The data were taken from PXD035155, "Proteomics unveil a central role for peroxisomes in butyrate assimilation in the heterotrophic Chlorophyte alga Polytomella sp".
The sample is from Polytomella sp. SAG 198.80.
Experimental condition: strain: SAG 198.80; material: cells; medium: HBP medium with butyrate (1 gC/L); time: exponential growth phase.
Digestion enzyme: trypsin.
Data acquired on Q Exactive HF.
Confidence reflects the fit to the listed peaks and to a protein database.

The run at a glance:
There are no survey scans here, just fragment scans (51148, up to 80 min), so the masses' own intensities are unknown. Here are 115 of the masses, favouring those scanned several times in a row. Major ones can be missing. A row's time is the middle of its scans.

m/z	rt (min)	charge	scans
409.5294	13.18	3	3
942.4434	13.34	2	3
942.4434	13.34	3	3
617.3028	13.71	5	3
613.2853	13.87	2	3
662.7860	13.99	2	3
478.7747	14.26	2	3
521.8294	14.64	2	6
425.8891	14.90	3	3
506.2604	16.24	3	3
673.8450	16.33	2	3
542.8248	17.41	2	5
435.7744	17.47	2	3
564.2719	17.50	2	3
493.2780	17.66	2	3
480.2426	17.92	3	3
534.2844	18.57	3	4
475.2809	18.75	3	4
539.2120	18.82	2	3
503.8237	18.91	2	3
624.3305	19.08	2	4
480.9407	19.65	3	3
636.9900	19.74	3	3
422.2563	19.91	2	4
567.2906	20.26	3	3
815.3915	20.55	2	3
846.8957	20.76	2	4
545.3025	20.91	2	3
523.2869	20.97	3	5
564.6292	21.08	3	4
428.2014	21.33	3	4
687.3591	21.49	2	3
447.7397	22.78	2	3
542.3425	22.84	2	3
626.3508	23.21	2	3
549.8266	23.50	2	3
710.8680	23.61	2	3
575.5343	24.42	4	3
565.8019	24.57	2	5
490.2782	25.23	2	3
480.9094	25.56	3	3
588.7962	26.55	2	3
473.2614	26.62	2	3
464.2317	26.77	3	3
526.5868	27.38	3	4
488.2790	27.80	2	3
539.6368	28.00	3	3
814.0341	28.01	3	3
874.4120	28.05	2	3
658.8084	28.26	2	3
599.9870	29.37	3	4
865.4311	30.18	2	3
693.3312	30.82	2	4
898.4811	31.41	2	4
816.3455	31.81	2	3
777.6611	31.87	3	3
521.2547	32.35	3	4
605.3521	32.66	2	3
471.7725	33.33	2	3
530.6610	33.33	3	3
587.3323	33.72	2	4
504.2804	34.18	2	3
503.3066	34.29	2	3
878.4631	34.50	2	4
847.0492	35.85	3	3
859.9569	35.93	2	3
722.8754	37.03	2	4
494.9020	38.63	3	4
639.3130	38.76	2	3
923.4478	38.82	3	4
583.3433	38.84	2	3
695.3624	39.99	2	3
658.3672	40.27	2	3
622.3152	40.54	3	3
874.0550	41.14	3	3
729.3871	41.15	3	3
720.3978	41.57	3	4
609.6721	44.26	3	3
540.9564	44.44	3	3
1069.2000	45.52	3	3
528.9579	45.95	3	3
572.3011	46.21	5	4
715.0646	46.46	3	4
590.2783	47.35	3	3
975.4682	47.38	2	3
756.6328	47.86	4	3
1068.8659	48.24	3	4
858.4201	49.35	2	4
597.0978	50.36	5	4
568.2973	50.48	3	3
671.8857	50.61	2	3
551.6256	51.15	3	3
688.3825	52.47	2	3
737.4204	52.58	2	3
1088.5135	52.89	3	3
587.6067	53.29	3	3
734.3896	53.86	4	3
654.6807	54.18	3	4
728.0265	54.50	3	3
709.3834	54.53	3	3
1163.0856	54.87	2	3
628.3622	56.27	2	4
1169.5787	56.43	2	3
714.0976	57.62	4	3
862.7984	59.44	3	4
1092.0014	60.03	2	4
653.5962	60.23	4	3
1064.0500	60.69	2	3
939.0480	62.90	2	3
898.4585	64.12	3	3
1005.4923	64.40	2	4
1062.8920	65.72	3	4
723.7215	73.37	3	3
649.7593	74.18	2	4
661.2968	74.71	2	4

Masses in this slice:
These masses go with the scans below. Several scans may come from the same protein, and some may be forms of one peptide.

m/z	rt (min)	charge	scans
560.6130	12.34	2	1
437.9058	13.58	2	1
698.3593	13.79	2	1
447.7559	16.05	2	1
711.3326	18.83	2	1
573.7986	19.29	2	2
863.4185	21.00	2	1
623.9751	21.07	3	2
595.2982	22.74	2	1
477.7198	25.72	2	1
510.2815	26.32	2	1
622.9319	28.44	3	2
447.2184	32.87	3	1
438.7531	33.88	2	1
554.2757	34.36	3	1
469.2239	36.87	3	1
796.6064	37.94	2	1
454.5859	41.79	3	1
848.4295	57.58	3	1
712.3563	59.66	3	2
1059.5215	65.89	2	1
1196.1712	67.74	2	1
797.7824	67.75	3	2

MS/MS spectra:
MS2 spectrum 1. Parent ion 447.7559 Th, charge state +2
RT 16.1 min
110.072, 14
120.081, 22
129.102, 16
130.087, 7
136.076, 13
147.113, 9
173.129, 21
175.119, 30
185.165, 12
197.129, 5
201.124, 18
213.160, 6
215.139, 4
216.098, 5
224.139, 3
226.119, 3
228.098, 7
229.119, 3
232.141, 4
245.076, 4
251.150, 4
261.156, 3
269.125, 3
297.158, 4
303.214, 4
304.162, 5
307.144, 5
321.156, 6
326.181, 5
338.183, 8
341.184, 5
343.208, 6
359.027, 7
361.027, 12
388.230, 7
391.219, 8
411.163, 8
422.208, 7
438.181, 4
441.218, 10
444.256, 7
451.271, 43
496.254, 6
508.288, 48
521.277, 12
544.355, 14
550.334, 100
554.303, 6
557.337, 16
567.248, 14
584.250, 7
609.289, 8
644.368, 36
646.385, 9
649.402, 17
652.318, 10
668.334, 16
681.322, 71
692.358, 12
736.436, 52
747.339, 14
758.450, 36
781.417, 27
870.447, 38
Annotation:
y_1+ 175.119
y_2+ 338.183
y_3+ 451.271
y_4+ 550.334
y_5+ 649.402
y_6+ 736.436
y_2-NH3+ 321.156
b_3-H2O+ 228.098
imm(Y) 136.076
Top candidate: GTSVVLYR
Certainty: 99%
Also possible: n/a
Source protein: sphinganine-1-phosphate aldolase (PPAR00522_LOCUS11233, A0A7S0UXN3, Polytomella parva)

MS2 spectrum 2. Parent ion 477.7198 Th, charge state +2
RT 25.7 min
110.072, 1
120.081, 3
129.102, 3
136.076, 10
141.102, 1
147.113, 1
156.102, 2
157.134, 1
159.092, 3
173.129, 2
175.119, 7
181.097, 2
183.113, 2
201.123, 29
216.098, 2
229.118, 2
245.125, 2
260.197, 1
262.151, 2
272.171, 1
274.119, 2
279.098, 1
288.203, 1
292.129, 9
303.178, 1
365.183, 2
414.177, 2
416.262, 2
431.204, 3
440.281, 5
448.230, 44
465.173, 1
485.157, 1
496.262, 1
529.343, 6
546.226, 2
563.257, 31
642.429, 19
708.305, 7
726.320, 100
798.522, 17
Annotation:
y_1+ 175.119
y_2+ 262.151
y_3+ 448.230
y_4+ 563.257
y_5+ 726.320
b_2+ 229.118
y_2-NH3+ 245.125
y_3-NH3+ 431.204
y_4-NH3+ 546.226
y_5-H2O+ 708.305
a_2+ 201.123
internal WS 274.119
internal YD 279.098
imm(Y) 136.076
imm(W) 159.092
Top candidate: DIYDWSR
Certainty: 99%
Also possible: n/a
Source protein: NADH dehydrogenase subunit 7 (PPAR00522_LOCUS17331, A0A7S0VKR5, Polytomella parva)

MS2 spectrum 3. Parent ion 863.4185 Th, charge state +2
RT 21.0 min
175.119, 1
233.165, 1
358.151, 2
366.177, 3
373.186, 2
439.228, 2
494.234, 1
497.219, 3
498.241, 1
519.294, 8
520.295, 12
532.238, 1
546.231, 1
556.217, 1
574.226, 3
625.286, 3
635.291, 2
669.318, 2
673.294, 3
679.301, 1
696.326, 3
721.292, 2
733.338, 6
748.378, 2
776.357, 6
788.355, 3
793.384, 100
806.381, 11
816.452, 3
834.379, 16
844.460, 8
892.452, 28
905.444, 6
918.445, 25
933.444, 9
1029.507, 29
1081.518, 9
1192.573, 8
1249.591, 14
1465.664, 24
Annotation:
y_1+ 175.119
y_3+ 439.228
y_5+ 625.286
y_6+ 696.326
y_7+ 793.384
y_8+ 892.452
y_9+ 1029.507
y_10+ 1192.573
y_11+ 1249.591
y_13+ 1465.664
y_13++ 733.338
b_7+ 834.379
b_8+ 933.444
b_14++ 776.357
b_6-H2O+ 679.301
b_12-H2O++ 635.291
a_2+ 233.165
a_7+ 806.381
a_8+ 905.444
internal GYH 358.151
Top candidate: LFSEGYHVPAGETYR
Certainty: 99%
Also possible: n/a
Source protein: NADH dehydrogenase subunit 7 (PPAR00522_LOCUS17331, A0A7S0VKR5, Polytomella parva)

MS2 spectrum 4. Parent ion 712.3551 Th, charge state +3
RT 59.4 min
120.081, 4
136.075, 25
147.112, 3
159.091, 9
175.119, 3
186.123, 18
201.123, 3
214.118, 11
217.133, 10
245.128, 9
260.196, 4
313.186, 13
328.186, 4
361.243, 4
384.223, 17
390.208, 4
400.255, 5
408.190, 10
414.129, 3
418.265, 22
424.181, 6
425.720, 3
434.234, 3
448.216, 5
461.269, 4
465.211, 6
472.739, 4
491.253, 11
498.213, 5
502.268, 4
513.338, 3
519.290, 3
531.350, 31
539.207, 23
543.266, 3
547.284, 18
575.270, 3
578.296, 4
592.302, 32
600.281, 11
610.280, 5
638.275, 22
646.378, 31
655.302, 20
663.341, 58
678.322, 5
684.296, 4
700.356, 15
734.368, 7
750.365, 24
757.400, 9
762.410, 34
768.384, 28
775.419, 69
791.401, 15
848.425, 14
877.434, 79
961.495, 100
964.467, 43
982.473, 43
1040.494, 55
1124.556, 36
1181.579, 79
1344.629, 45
Annotation:
y_1+ 175.119
y_3+ 390.208
y_4+ 491.253
y_5+ 592.302
y_6+ 663.341
y_7+ 762.410
y_8+ 877.434
y_9+ 1040.494
b_7+ 655.302
b_8+ 768.384
b_10+ 982.473
y_5-NH3+ 575.270
b_5-NH3+ 424.181
b_6-NH3+ 539.207
b_7-NH3+ 638.275
b_8-H2O+ 750.365
b_10-H2O+ 964.467
internal DVL 328.186
imm(Y) 136.075
Top candidate: QPSGADVLVDLYDVATTSQR
Certainty: 99%
Also possible: n/a
Source protein: PUM-HD domain-containing protein (PPAR00522_LOCUS12425, A0A7S0V379, Polytomella parva)

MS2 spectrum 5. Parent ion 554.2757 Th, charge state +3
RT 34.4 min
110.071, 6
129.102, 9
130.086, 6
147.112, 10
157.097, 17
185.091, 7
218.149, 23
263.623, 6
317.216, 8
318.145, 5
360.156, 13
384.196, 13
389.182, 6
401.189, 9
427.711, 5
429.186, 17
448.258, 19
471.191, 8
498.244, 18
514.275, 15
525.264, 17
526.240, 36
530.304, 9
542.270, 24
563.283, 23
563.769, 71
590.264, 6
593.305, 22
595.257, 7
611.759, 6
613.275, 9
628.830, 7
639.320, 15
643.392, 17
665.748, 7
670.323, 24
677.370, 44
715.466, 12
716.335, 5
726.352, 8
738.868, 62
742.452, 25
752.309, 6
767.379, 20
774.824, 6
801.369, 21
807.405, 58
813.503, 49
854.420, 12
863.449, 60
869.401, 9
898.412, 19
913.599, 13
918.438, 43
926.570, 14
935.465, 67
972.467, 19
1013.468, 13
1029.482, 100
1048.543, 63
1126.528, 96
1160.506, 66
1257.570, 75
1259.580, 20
Annotation:
y_1+ 147.112
y_2+ 218.149
y_3+ 317.216
y_4+ 448.258
y_5+ 563.283
y_7+ 807.405
y_8+ 935.465
y_9+ 1048.543
y_10++ 593.305
y_11++ 628.830
y_13++ 738.868
y_14+++ 525.264
b_2+ 185.091
b_6+ 613.275
b_7+ 726.352
b_8+ 854.420
b_8++ 427.711
y_1-H2O+ 129.102
y_1-NH3+ 130.086
y_8-NH3+ 918.438
b_6-H2O+ 595.257
a_2+ 157.097
internal PGY 318.145
internal MLD 360.156
internal PGYA 389.182
internal GYAH 429.186
internal PGYAH 526.240
internal PGYAHL 639.320
imm(H) 110.071
Top candidate: SPGYAHLQMLDMVAK
Certainty: 99%
Also possible: n/a
Source protein: NADH dehydrogenase subunit 7 (PPAR00522_LOCUS17331, A0A7S0VKR5, Polytomella parva)

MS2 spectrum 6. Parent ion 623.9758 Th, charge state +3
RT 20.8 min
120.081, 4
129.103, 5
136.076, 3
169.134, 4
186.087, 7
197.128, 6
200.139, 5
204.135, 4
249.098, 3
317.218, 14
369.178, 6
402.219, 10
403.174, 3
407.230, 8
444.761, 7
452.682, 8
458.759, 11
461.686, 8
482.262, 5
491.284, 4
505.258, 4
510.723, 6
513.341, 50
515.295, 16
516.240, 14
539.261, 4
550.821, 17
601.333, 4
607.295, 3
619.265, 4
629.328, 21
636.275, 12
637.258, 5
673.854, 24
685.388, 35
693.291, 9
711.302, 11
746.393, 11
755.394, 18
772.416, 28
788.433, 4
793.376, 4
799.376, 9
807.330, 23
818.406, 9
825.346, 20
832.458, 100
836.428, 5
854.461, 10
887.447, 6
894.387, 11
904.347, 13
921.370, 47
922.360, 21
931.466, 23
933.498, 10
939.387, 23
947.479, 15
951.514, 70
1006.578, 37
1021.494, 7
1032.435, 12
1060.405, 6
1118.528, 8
Annotation: no assignments
Top candidate: not identified

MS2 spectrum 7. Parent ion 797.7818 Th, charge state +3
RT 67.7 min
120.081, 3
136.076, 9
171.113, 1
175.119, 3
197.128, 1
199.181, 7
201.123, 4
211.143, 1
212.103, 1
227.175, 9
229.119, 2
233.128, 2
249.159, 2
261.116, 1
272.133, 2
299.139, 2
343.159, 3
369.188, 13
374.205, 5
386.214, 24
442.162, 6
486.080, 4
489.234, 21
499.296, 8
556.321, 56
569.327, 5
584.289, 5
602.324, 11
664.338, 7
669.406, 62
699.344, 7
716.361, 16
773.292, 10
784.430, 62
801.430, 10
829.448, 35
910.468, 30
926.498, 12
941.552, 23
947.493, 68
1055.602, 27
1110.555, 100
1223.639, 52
Annotation:
y_1+ 175.119
y_3+ 386.214
y_4+ 499.296
y_5+ 556.321
y_6+ 669.406
y_7+ 784.430
y_8+ 947.493
y_9+ 1110.555
y_10+ 1223.639
b_2+ 227.175
b_9+ 1055.602
y_2-NH3+ 272.133
y_3-NH3+ 369.188
a_2+ 199.181
internal LG 171.113
internal LD-CO 201.123
internal LP 211.143
internal PN 212.103
internal LD 229.119
internal DLN 343.159
internal LPY 374.205
internal YYD 442.162
internal PYLD 489.234
internal PYLDLN 716.361
imm(Y) 136.076
Top candidate: LILPYLDLNILYYDLGLPNR
Certainty: 99%
Also possible: n/a
Source protein: Isopropylmalate dehydrogenase-like domain-containing protein (PPAR00522_LOCUS9329, A0A7S0V153, Polytomella parva)

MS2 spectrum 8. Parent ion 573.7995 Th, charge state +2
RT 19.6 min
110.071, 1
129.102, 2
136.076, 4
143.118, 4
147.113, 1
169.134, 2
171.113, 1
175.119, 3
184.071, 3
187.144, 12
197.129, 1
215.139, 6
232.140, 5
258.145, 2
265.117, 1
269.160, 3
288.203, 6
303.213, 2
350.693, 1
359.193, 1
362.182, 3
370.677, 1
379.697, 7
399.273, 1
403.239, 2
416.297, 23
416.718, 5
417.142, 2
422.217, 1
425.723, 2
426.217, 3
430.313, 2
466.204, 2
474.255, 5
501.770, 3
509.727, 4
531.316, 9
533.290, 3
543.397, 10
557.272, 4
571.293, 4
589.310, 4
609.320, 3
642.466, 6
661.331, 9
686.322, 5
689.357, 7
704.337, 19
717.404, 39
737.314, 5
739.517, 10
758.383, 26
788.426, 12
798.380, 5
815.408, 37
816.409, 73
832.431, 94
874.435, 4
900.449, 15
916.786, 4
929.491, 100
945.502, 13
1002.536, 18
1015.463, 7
Annotation:
y_1+ 147.113
y_2+ 303.213
y_3+ 416.297
y_5+ 717.404
y_6+ 832.431
y_6++ 416.718
y_7+ 945.502
y_8+ 1002.536
y_8++ 501.770
y_1-H2O+ 129.102
y_3-NH3+ 399.273
y_5-NH3++ 350.693
y_6-NH3+ 815.408
b_3-H2O+ 184.071
internal SGI 258.145
internal DWD 417.142
internal WDLR 571.293
Top candidate: GSGIDWDLRK
Certainty: 99%
Also possible: n/a
Source protein: NADH dehydrogenase subunit 7 (PPAR00522_LOCUS17331, A0A7S0VKR5, Polytomella parva)

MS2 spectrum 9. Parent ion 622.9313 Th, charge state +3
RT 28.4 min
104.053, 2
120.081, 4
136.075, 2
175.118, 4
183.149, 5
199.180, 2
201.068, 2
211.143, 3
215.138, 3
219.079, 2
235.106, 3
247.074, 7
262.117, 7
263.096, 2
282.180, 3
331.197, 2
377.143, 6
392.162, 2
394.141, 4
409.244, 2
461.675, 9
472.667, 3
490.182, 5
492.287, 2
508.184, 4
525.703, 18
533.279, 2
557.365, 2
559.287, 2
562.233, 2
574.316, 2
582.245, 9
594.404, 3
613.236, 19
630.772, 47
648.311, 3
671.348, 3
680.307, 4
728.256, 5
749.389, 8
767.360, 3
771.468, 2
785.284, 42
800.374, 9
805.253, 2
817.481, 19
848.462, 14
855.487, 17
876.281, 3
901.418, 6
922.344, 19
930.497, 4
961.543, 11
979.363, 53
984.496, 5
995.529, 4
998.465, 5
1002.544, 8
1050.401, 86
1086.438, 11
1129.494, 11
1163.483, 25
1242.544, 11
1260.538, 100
Annotation:
y_1+ 175.118
y_4+ 613.236
y_5+ 728.256
y_6+ 785.284
y_7+ 922.344
y_7++ 461.675
y_8+ 979.363
y_8++ 490.182
y_9+ 1050.401
y_9++ 525.703
y_10+ 1163.483
y_10++ 582.245
y_11+ 1260.538
y_11++ 630.772
y_12++ 680.307
b_2+ 247.074
b_3+ 394.141
b_4+ 508.184
a_2+ 219.079
internal PI-CO 183.149
internal PI 211.143
internal FN 262.117
internal PIA 282.180
internal DFN 377.143
internal PIAGHG 533.279
imm(M) 104.053
imm(F) 120.081
imm(Y) 136.075
Top candidate: MDFNVPIAGHGDC[+57.0215]YDR
Certainty: 99%
Also possible: n/a
Source protein: NADH dehydrogenase subunit 7 (PPAR00522_LOCUS17331, A0A7S0VKR5, Polytomella parva)

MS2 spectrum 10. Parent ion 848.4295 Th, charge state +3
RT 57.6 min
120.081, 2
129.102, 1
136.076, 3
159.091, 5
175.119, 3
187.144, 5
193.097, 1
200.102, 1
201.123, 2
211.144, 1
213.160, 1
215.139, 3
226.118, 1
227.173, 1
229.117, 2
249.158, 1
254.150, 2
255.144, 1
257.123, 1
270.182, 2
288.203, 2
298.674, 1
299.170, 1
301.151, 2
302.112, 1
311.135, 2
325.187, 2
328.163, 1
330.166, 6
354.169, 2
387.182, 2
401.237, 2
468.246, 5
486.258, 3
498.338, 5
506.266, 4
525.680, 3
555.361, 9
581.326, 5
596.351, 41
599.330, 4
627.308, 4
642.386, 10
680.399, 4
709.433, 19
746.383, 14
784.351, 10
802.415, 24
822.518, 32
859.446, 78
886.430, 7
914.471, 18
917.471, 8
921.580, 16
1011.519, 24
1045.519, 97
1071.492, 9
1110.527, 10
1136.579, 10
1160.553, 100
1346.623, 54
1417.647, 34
Annotation:
y_1+ 175.119
y_2+ 288.203
y_4+ 498.338
y_5+ 555.361
y_6+ 642.386
y_7+ 802.415
y_8+ 859.446
y_9+ 1045.519
y_10+ 1160.553
y_11+ 1346.623
y_12+ 1417.647
b_2+ 215.139
b_3+ 330.166
b_5+ 486.258
b_6+ 599.330
b_5-H2O+ 468.246
b_6-H2O+ 581.326
b_7-H2O+ 680.399
a_2+ 187.144
internal AQ 200.102
internal VT 201.123
internal PI 211.144
internal LV 213.160
internal IL 227.173
internal ID 229.117
internal QQ 257.123
internal VGL 270.182
internal TAQ 301.151
internal WD 302.112
internal AQQ 328.163
imm(W) 159.091
Top candidate: TIDVGLVTAQQAWDWGC[+57.0215]SGPILR
Certainty: 99%
Also possible: n/a
Source protein: NADH dehydrogenase subunit 7 (PPAR00522_LOCUS17331, A0A7S0VKR5, Polytomella parva)

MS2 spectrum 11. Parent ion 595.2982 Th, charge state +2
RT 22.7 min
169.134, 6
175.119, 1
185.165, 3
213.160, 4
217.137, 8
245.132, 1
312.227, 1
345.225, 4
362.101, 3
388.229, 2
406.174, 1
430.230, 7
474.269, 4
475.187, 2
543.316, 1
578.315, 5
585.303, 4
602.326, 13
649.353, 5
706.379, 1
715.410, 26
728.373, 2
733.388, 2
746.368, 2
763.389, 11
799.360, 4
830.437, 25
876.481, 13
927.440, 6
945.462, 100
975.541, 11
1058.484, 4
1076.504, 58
Annotation:
y_5+ 602.326
y_7+ 830.437
y_8+ 945.462
y_9+ 1076.504
b_2+ 245.132
y_5-NH3+ 585.303
y_9-H2O+ 1058.484
a_2+ 217.137
Top candidate: IMDVEIMNPK
Certainty: 90%
Also possible: n/a
Source protein: Uncharacterized protein (PPAR00522_LOCUS1181, A0A7S0UPY1, Polytomella parva)

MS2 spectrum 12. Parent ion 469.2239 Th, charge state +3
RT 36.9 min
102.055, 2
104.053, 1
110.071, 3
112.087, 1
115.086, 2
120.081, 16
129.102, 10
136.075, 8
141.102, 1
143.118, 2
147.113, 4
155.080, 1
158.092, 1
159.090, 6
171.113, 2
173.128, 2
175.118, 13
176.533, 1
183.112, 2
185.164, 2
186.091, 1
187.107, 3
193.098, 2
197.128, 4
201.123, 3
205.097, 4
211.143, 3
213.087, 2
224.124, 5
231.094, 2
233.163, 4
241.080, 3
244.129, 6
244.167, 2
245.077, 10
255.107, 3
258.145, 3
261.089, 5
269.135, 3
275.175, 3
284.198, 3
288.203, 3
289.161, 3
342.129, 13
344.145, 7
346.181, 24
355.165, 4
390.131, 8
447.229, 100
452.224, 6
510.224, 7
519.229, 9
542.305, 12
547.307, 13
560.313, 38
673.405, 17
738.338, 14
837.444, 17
Annotation:
y_1+ 175.118
y_2+ 289.161
y_3+ 346.181
y_4+ 447.229
y_5+ 560.313
b_3+ 344.145
y_1-NH3+ 158.092
y_5-H2O+ 542.305
a_2+ 187.107
internal DE 245.077
internal EM 261.089
internal EME 390.131
imm(E) 102.055
imm(M) 104.053
imm(R-NH3) 112.087
Top candidate: VDEMEELLTGNR
Certainty: 99%
Also possible: n/a
Source protein: NADH dehydrogenase subunit 7 (PPAR00522_LOCUS17331, A0A7S0VKR5, Polytomella parva)

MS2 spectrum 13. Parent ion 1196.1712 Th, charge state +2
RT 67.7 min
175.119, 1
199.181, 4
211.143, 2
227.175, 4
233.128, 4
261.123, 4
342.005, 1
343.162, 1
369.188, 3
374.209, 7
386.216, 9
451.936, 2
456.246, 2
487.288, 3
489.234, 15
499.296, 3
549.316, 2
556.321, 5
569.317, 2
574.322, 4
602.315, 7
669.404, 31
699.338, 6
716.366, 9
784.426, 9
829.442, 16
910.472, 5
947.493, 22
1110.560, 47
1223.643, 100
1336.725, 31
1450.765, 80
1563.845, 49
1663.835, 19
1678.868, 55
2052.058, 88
The same neutral mass as scan 7, at another charge and at about the same time. Shared peaks include scan 7's y_3+, y_4+, y_5+, y_6+, y_7+, y_8+, y_9+ and y_10+.
Annotation:
y_1+ 175.119
y_3+ 386.216
y_4+ 499.296
y_5+ 556.321
y_6+ 669.404
y_7+ 784.426
y_8+ 947.493
y_9+ 1110.560
y_10+ 1223.643
y_11+ 1336.725
y_12+ 1450.765
y_13+ 1563.845
y_14+ 1678.868
y_17+ 2052.058
b_2+ 227.175
y_3-NH3+ 369.188
a_2+ 199.181
internal LP 211.143
internal PY-CO 233.128
internal PY 261.123
internal DLN 343.162
internal LPY 374.209
internal LDLN 456.246
internal ILPY 487.288
internal PYLD 489.234
internal PYLDL 602.315
Top candidate: LILPYLDLNILYYDLGLPNR
Certainty: 99%
Also possible: n/a
Source protein: Isopropylmalate dehydrogenase-like domain-containing protein (PPAR00522_LOCUS9329, A0A7S0V153, Polytomella parva)

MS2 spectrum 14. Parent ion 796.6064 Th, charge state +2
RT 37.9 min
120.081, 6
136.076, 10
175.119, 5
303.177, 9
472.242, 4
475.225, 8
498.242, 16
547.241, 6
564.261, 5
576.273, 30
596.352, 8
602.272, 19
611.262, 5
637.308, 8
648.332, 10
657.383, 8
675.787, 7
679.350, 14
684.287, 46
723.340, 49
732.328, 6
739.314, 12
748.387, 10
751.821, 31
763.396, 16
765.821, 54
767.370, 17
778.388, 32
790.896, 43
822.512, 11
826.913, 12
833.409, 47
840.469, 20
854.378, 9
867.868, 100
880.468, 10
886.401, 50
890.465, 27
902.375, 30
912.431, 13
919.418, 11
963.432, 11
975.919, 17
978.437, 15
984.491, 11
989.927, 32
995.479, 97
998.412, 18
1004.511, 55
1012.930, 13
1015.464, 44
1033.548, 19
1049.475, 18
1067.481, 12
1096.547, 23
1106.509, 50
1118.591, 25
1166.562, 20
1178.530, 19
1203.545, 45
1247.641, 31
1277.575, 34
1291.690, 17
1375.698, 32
Annotation: no assignments
Top candidate: no peptide assigned

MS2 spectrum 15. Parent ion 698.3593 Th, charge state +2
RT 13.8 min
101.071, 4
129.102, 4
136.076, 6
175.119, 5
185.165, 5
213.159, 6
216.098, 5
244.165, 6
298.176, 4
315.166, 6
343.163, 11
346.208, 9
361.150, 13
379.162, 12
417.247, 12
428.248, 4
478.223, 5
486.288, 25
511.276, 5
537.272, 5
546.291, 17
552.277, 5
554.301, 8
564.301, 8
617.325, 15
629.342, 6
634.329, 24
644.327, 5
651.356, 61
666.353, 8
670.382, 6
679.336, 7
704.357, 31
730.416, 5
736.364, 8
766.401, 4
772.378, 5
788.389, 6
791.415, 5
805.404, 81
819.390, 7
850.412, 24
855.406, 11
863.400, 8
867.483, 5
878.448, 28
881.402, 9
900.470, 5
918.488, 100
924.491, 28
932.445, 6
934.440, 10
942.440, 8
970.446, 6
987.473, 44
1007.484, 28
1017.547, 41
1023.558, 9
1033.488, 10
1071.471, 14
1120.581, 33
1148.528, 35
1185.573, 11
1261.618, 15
Annotation:
y_3+ 346.208
y_4+ 417.247
y_5+ 546.291
y_6+ 617.325
y_7+ 704.357
y_8+ 805.404
y_9+ 918.488
y_10+ 1017.547
b_3+ 379.162
y_1-H2O+ 129.102
y_9-H2O+ 900.470
y_11-H2O++ 564.301
b_3-H2O+ 361.150
b_10-NH3+ 1033.488
internal SQV 315.166
internal AEAA 343.163
internal SQVL 428.248
imm(Q) 101.071
imm(Y) 136.076
Top candidate: YSQVLTSAEAAQK
Certainty: 99%
Also possible: n/a
Source protein: Uncharacterized protein (PPAR00522_LOCUS5645, A0A7S0UY56, Polytomella parva)

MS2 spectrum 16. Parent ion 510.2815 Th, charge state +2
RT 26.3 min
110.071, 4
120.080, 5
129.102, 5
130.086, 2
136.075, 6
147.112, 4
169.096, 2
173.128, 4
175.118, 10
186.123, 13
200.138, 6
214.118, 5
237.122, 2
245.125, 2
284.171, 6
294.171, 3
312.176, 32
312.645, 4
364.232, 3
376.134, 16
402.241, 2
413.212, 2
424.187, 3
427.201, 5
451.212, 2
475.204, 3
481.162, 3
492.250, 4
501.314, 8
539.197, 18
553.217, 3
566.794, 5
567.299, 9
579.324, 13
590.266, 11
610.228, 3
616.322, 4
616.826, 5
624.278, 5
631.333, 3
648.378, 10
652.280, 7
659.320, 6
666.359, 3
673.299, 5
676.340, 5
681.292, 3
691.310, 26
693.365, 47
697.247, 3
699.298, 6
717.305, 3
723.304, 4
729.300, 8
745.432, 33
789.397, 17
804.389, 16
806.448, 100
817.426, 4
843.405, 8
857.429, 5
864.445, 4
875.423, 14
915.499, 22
Annotation:
y_1+ 175.118
y_5+ 579.324
y_6+ 693.365
y_7+ 806.448
b_2+ 214.118
y_6-NH3+ 676.340
a_2+ 186.123
imm(F) 120.080
Top candidate: NVLNGTVFR
Certainty: 90%
Also possible: n/a
Source protein: Isopropylmalate dehydrogenase-like domain-containing protein (PPAR00522_LOCUS9329, A0A7S0V153, Polytomella parva)

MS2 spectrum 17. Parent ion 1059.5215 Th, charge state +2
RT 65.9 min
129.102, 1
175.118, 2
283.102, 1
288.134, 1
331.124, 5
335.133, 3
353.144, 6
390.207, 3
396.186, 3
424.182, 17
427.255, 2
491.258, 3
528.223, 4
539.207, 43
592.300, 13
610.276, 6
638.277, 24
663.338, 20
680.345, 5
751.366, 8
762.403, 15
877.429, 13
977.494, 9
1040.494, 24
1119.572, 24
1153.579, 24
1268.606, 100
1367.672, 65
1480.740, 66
Against scan 4, this peptide measures about 17.02 Da lighter. Recurring here: that scan's y_1+, y_3+, y_4+, y_5+, y_6+, y_7+, y_8+ and y_9+. Moved by the same mass: scan 4's b_7+ to 638.277, b_8+ to 751.366.
Annotation:
y_1+ 175.118
y_3+ 390.207
y_4+ 491.258
y_5+ 592.300
y_6+ 663.338
y_7+ 762.403
y_8+ 877.429
y_9+ 1040.494
y_10+ 1153.579
y_11+ 1268.606
y_12+ 1367.672
y_13+ 1480.740
b_4+ 353.144
b_5+ 424.182
b_6+ 539.207
b_7+ 638.277
b_8+ 751.366
b_4-H2O+ 335.133
a_5+ 396.186
a_7+ 610.276
internal SGAD 331.124
internal DVLV 427.255
Top candidate: [-17.0265]-QPSGADVLVDLYDVATTSQR
Certainty: 99%
Also possible: n/a
Source protein: PUM-HD domain-containing protein (PPAR00522_LOCUS12425, A0A7S0V379, Polytomella parva)

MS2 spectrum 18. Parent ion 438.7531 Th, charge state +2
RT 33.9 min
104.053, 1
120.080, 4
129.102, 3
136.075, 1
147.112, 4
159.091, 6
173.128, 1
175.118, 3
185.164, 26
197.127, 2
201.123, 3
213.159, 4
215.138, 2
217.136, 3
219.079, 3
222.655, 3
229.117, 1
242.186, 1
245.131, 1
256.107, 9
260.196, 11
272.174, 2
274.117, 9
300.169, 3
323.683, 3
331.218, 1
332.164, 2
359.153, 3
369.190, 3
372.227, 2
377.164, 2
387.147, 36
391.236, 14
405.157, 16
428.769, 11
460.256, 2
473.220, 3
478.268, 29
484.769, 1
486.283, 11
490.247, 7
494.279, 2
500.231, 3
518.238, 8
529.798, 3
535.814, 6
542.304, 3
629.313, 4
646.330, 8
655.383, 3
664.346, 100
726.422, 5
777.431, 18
Annotation:
y_1+ 147.112
y_2+ 260.196
y_3+ 391.236
y_4+ 478.268
y_5+ 664.346
y_6+ 777.431
b_2+ 213.159
y_1-H2O+ 129.102
y_2-H2O+ 242.186
y_4-H2O+ 460.256
y_5-H2O+ 646.330
a_2+ 185.164
internal MI-CO 217.136
internal SM 219.079
internal MI 245.131
internal WS-H2O 256.107
internal IW-CO 272.174
internal WS 274.117
internal IW 300.169
internal SMI 332.164
internal WSM-H2O 387.147
internal WSM 405.157
internal IWSM 518.238
imm(M) 104.053
imm(W) 159.091
Top candidate: VIWSMIK
Certainty: 99%
Also possible: n/a
Source protein: Isopropylmalate dehydrogenase-like domain-containing protein (PPAR00522_LOCUS9329, A0A7S0V153, Polytomella parva)

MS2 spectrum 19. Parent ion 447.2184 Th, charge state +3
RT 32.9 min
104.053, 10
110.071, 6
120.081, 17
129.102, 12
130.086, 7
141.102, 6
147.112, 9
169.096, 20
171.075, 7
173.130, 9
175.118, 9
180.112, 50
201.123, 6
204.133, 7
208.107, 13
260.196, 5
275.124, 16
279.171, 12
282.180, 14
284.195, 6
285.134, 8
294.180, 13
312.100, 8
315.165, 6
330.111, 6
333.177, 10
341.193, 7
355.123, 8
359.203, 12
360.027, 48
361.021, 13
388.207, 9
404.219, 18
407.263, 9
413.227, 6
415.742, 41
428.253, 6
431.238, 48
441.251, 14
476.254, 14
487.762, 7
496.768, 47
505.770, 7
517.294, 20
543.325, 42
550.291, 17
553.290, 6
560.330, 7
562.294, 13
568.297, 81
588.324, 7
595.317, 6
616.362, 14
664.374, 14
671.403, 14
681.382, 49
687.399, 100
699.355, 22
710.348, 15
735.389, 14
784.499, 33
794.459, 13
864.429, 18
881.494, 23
Annotation:
y_1+ 147.112
y_2+ 294.180
y_3+ 431.238
y_4+ 568.297
y_5+ 681.382
y_5++ 341.193
y_6+ 794.459
y_7+ 881.494
y_7++ 441.251
y_8++ 505.770
b_3+ 330.111
y_1-H2O+ 129.102
y_1-NH3+ 130.086
y_3-H2O+ 413.227
y_8-H2O++ 496.768
b_3-H2O+ 312.100
a_2+ 171.075
internal IHH 388.207
imm(M) 104.053
imm(H) 110.071
imm(F) 120.081
Top candidate: [-17.0265]-QSMESLIHHFK
Certainty: 99%
Also possible: n/a
Source protein: NADH dehydrogenase subunit 7 (PPAR00522_LOCUS17331, A0A7S0VKR5, Polytomella parva)

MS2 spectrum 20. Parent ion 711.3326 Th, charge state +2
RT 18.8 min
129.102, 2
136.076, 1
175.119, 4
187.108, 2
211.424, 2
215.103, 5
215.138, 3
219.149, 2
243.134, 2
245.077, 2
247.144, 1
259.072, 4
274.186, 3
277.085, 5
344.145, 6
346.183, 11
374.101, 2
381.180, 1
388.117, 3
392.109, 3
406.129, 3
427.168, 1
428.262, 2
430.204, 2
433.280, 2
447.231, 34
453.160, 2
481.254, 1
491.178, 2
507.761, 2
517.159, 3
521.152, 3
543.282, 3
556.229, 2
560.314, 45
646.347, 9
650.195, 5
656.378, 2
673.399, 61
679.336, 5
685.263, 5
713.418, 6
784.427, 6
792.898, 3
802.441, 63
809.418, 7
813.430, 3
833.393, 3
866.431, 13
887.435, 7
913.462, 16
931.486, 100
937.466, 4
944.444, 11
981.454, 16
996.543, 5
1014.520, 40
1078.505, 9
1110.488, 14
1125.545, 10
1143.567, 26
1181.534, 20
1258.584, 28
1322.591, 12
Compared with scan 12, this peptide measures about 16.00 Da heavier. Recurring here: that scan's b_3+, y_1+, y_3+, y_4+ and y_5+.
Annotation:
y_1+ 175.119
y_3+ 346.183
y_4+ 447.231
y_5+ 560.314
y_6+ 673.399
y_7+ 802.441
y_8+ 931.486
y_11+ 1322.591
b_2+ 215.103
b_3+ 344.145
b_4+ 491.178
y_4-NH3+ 430.204
y_6-NH3+ 656.378
y_7-H2O+ 784.427
y_9-CH4SO+ 1014.520
y_10-CH4SO+ 1143.567
y_11-CH4SO+ 1258.584
b_5-CH4SO+ 556.229
b_6-CH4SO+ 685.263
a_2+ 187.108
p-CH4SO++ 679.336
internal LT 215.138
internal EL 243.134
internal DE 245.077
internal EM[+15.9949]-H2O 259.072
internal EM[+15.9949] 277.085
internal DEM[+15.9949]-H2O 374.101
internal EM[+15.9949]E-H2O 388.117
internal DEM[+15.9949] 392.109
internal EM[+15.9949]E 406.129
internal DEM[+15.9949]E 521.152
Top candidate: VDEM[+15.9949]EELLTGNR
Certainty: 99%
Also possible: n/a
Source protein: NADH dehydrogenase subunit 7 (PPAR00522_LOCUS17331, A0A7S0VKR5, Polytomella parva)

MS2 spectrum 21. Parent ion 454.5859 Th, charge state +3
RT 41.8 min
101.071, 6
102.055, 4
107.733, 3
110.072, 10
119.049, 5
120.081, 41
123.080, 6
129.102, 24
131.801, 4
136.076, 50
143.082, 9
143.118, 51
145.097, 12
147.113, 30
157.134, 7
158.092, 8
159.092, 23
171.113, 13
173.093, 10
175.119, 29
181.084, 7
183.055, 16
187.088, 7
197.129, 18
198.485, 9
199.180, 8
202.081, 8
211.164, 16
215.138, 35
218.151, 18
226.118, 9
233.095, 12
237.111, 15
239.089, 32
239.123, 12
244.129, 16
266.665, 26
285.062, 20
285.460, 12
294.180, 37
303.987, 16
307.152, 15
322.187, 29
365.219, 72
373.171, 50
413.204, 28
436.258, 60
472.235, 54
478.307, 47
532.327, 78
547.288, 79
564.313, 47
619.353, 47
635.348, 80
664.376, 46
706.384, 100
Annotation:
y_1+ 147.113
y_2+ 218.151
y_3+ 365.219
y_4+ 436.258
y_5+ 564.313
y_6+ 635.348
y_7+ 706.384
b_2+ 173.093
b_3+ 244.129
b_4+ 373.171
b_5+ 472.235
y_1-H2O+ 129.102
y_5-NH3+ 547.288
b_3-H2O+ 226.118
a_2+ 145.097
internal AA 143.082
imm(Q) 101.071
imm(E) 102.055
imm(F) 120.081
Top candidate: TAAEVLAAAQAFAK
Certainty: 99%
Also possible: n/a
Source protein: sphinganine-1-phosphate aldolase (PPAR00522_LOCUS11233, A0A7S0UXN3, Polytomella parva)

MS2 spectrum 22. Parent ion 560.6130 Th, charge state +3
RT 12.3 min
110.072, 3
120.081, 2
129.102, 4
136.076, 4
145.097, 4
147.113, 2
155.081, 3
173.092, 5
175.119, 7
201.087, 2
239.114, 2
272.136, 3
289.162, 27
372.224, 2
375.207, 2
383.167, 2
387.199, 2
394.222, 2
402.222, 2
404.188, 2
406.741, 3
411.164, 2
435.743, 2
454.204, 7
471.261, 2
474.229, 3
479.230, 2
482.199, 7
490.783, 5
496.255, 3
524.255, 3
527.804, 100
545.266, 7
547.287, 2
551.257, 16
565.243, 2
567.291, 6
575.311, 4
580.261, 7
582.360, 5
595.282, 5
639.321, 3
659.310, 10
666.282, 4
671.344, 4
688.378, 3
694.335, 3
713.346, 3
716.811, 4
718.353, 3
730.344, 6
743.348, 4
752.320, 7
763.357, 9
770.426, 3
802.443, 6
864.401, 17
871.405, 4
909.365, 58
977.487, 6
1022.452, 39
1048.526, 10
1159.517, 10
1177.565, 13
Annotation:
y_1+ 175.119
y_3+ 387.199
y_4+ 474.229
y_5+ 545.266
y_6+ 659.310
y_7+ 730.344
b_4+ 372.224
b_6+ 582.360
b_8+ 802.443
y_2-H2O+ 272.136
imm(Y) 136.076
Top candidate: KGSVPLYGM[+15.9949]ANASPDR with an M+1 precursor
Certainty: 90%
Also possible: n/a
Source protein: sphinganine-1-phosphate aldolase (PPAR00522_LOCUS11233, A0A7S0UXN3, Polytomella parva)

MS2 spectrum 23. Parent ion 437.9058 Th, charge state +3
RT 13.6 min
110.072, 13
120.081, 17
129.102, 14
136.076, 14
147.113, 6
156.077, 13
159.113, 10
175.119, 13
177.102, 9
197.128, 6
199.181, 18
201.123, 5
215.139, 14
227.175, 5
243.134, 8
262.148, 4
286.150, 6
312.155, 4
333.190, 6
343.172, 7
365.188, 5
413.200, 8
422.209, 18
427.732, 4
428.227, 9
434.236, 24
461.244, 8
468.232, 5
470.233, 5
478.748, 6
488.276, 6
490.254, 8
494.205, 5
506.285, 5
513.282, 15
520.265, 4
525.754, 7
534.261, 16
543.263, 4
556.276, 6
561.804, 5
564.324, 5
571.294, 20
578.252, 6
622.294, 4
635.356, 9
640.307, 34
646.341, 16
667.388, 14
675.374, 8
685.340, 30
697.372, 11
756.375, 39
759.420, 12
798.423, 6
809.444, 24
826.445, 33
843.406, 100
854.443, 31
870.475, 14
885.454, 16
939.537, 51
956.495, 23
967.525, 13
Annotation:
y_1+ 175.119
y_2+ 262.148
y_3+ 333.190
y_4+ 434.236
y_5+ 571.294
y_5++ 286.150
y_6+ 685.340
y_6++ 343.172
y_7+ 756.375
y_8+ 843.406
y_8++ 422.209
y_9+ 956.495
y_9++ 478.748
y_10++ 543.263
b_2+ 227.175
y_8-H2O++ 413.200
y_9-NH3++ 470.233
y_10-H2O++ 534.261
a_2+ 199.181
internal LS 201.123
internal LE-CO 215.139
internal LE 243.134
imm(H) 110.072
Top candidate: LLELSANHTASR
Certainty: 99%
Also possible: n/a
Source protein: PUM-HD domain-containing protein (PPAR00522_LOCUS12425, A0A7S0V379, Polytomella parva)

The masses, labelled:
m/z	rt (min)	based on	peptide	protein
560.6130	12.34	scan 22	KGSVPLYGM[+15.9949]ANASPDR with an M+1 precursor	sphinganine-1-phosphate aldolase (A0A7S0UXN3)
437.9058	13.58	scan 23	LLELSANHTASR	PUM-HD domain-containing protein (A0A7S0V379)
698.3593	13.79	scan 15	YSQVLTSAEAAQK	Uncharacterized protein (A0A7S0UY56)
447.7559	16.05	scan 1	GTSVVLYR	sphinganine-1-phosphate aldolase (A0A7S0UXN3)
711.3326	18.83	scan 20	VDEM[+15.9949]EELLTGNR	NADH dehydrogenase subunit 7 (A0A7S0VKR5)
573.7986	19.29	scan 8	GSGIDWDLRK	NADH dehydrogenase subunit 7 (A0A7S0VKR5)
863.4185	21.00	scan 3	LFSEGYHVPAGETYR	NADH dehydrogenase subunit 7 (A0A7S0VKR5)
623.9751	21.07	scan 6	unassigned	-
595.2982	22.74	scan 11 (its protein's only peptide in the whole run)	IMDVEIMNPK	Uncharacterized protein (A0A7S0UPY1) (rests on one peptide)
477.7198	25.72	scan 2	DIYDWSR	NADH dehydrogenase subunit 7 (A0A7S0VKR5)
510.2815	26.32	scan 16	NVLNGTVFR	Isopropylmalate dehydrogenase-like domain-containing protein (A0A7S0V153)
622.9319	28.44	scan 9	MDFNVPIAGHGDC[+57.0215]YDR	NADH dehydrogenase subunit 7 (A0A7S0VKR5)
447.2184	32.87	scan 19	[-17.0265]-QSMESLIHHFK	NADH dehydrogenase subunit 7 (A0A7S0VKR5)
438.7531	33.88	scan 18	VIWSMIK	Isopropylmalate dehydrogenase-like domain-containing protein (A0A7S0V153)
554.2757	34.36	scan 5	SPGYAHLQMLDMVAK	NADH dehydrogenase subunit 7 (A0A7S0VKR5)
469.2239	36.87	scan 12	VDEMEELLTGNR	NADH dehydrogenase subunit 7 (A0A7S0VKR5)
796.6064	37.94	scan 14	unassigned	-
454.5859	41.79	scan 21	TAAEVLAAAQAFAK	sphinganine-1-phosphate aldolase (A0A7S0UXN3)
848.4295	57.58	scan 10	TIDVGLVTAQQAWDWGC[+57.0215]SGPILR	NADH dehydrogenase subunit 7 (A0A7S0VKR5)
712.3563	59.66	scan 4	QPSGADVLVDLYDVATTSQR	PUM-HD domain-containing protein (A0A7S0V379)
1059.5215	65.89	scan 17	[-17.0265]-QPSGADVLVDLYDVATTSQR	PUM-HD domain-containing protein (A0A7S0V379)
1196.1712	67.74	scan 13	LILPYLDLNILYYDLGLPNR	Isopropylmalate dehydrogenase-like domain-containing protein (A0A7S0V153)
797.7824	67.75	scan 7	LILPYLDLNILYYDLGLPNR	Isopropylmalate dehydrogenase-like domain-containing protein (A0A7S0V153)

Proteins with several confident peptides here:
- Scans 1, 21 and 22: 3 peptides of sphinganine-1-phosphate aldolase (PPAR00522_LOCUS11233, A0A7S0UXN3, Polytomella parva). These scans cover residues 195-202, 254-267 and 391-406 of its 423 residues.
- Scans 2, 3, 5, 8, 9, 10, 12, 19 and 20: 8 peptides of NADH dehydrogenase subunit 7 (PPAR00522_LOCUS17331, A0A7S0VKR5, Polytomella parva). These scans cover residues 240-246, 252-263, 269-301, 311-326, 370-395 and 423-437 of its 460 residues.
- Scans 4, 17 and 23: 2 peptides of PUM-HD domain-containing protein (PPAR00522_LOCUS12425, A0A7S0V379, Polytomella parva). These scans cover residues 76-87 and 154-173 of its 498 residues.
- Scans 7, 13, 16 and 18: 3 peptides of Isopropylmalate dehydrogenase-like domain-containing protein (PPAR00522_LOCUS9329, A0A7S0V153, Polytomella parva). These scans cover residues 45-51, 54-73 and 125-133 of its 133 residues.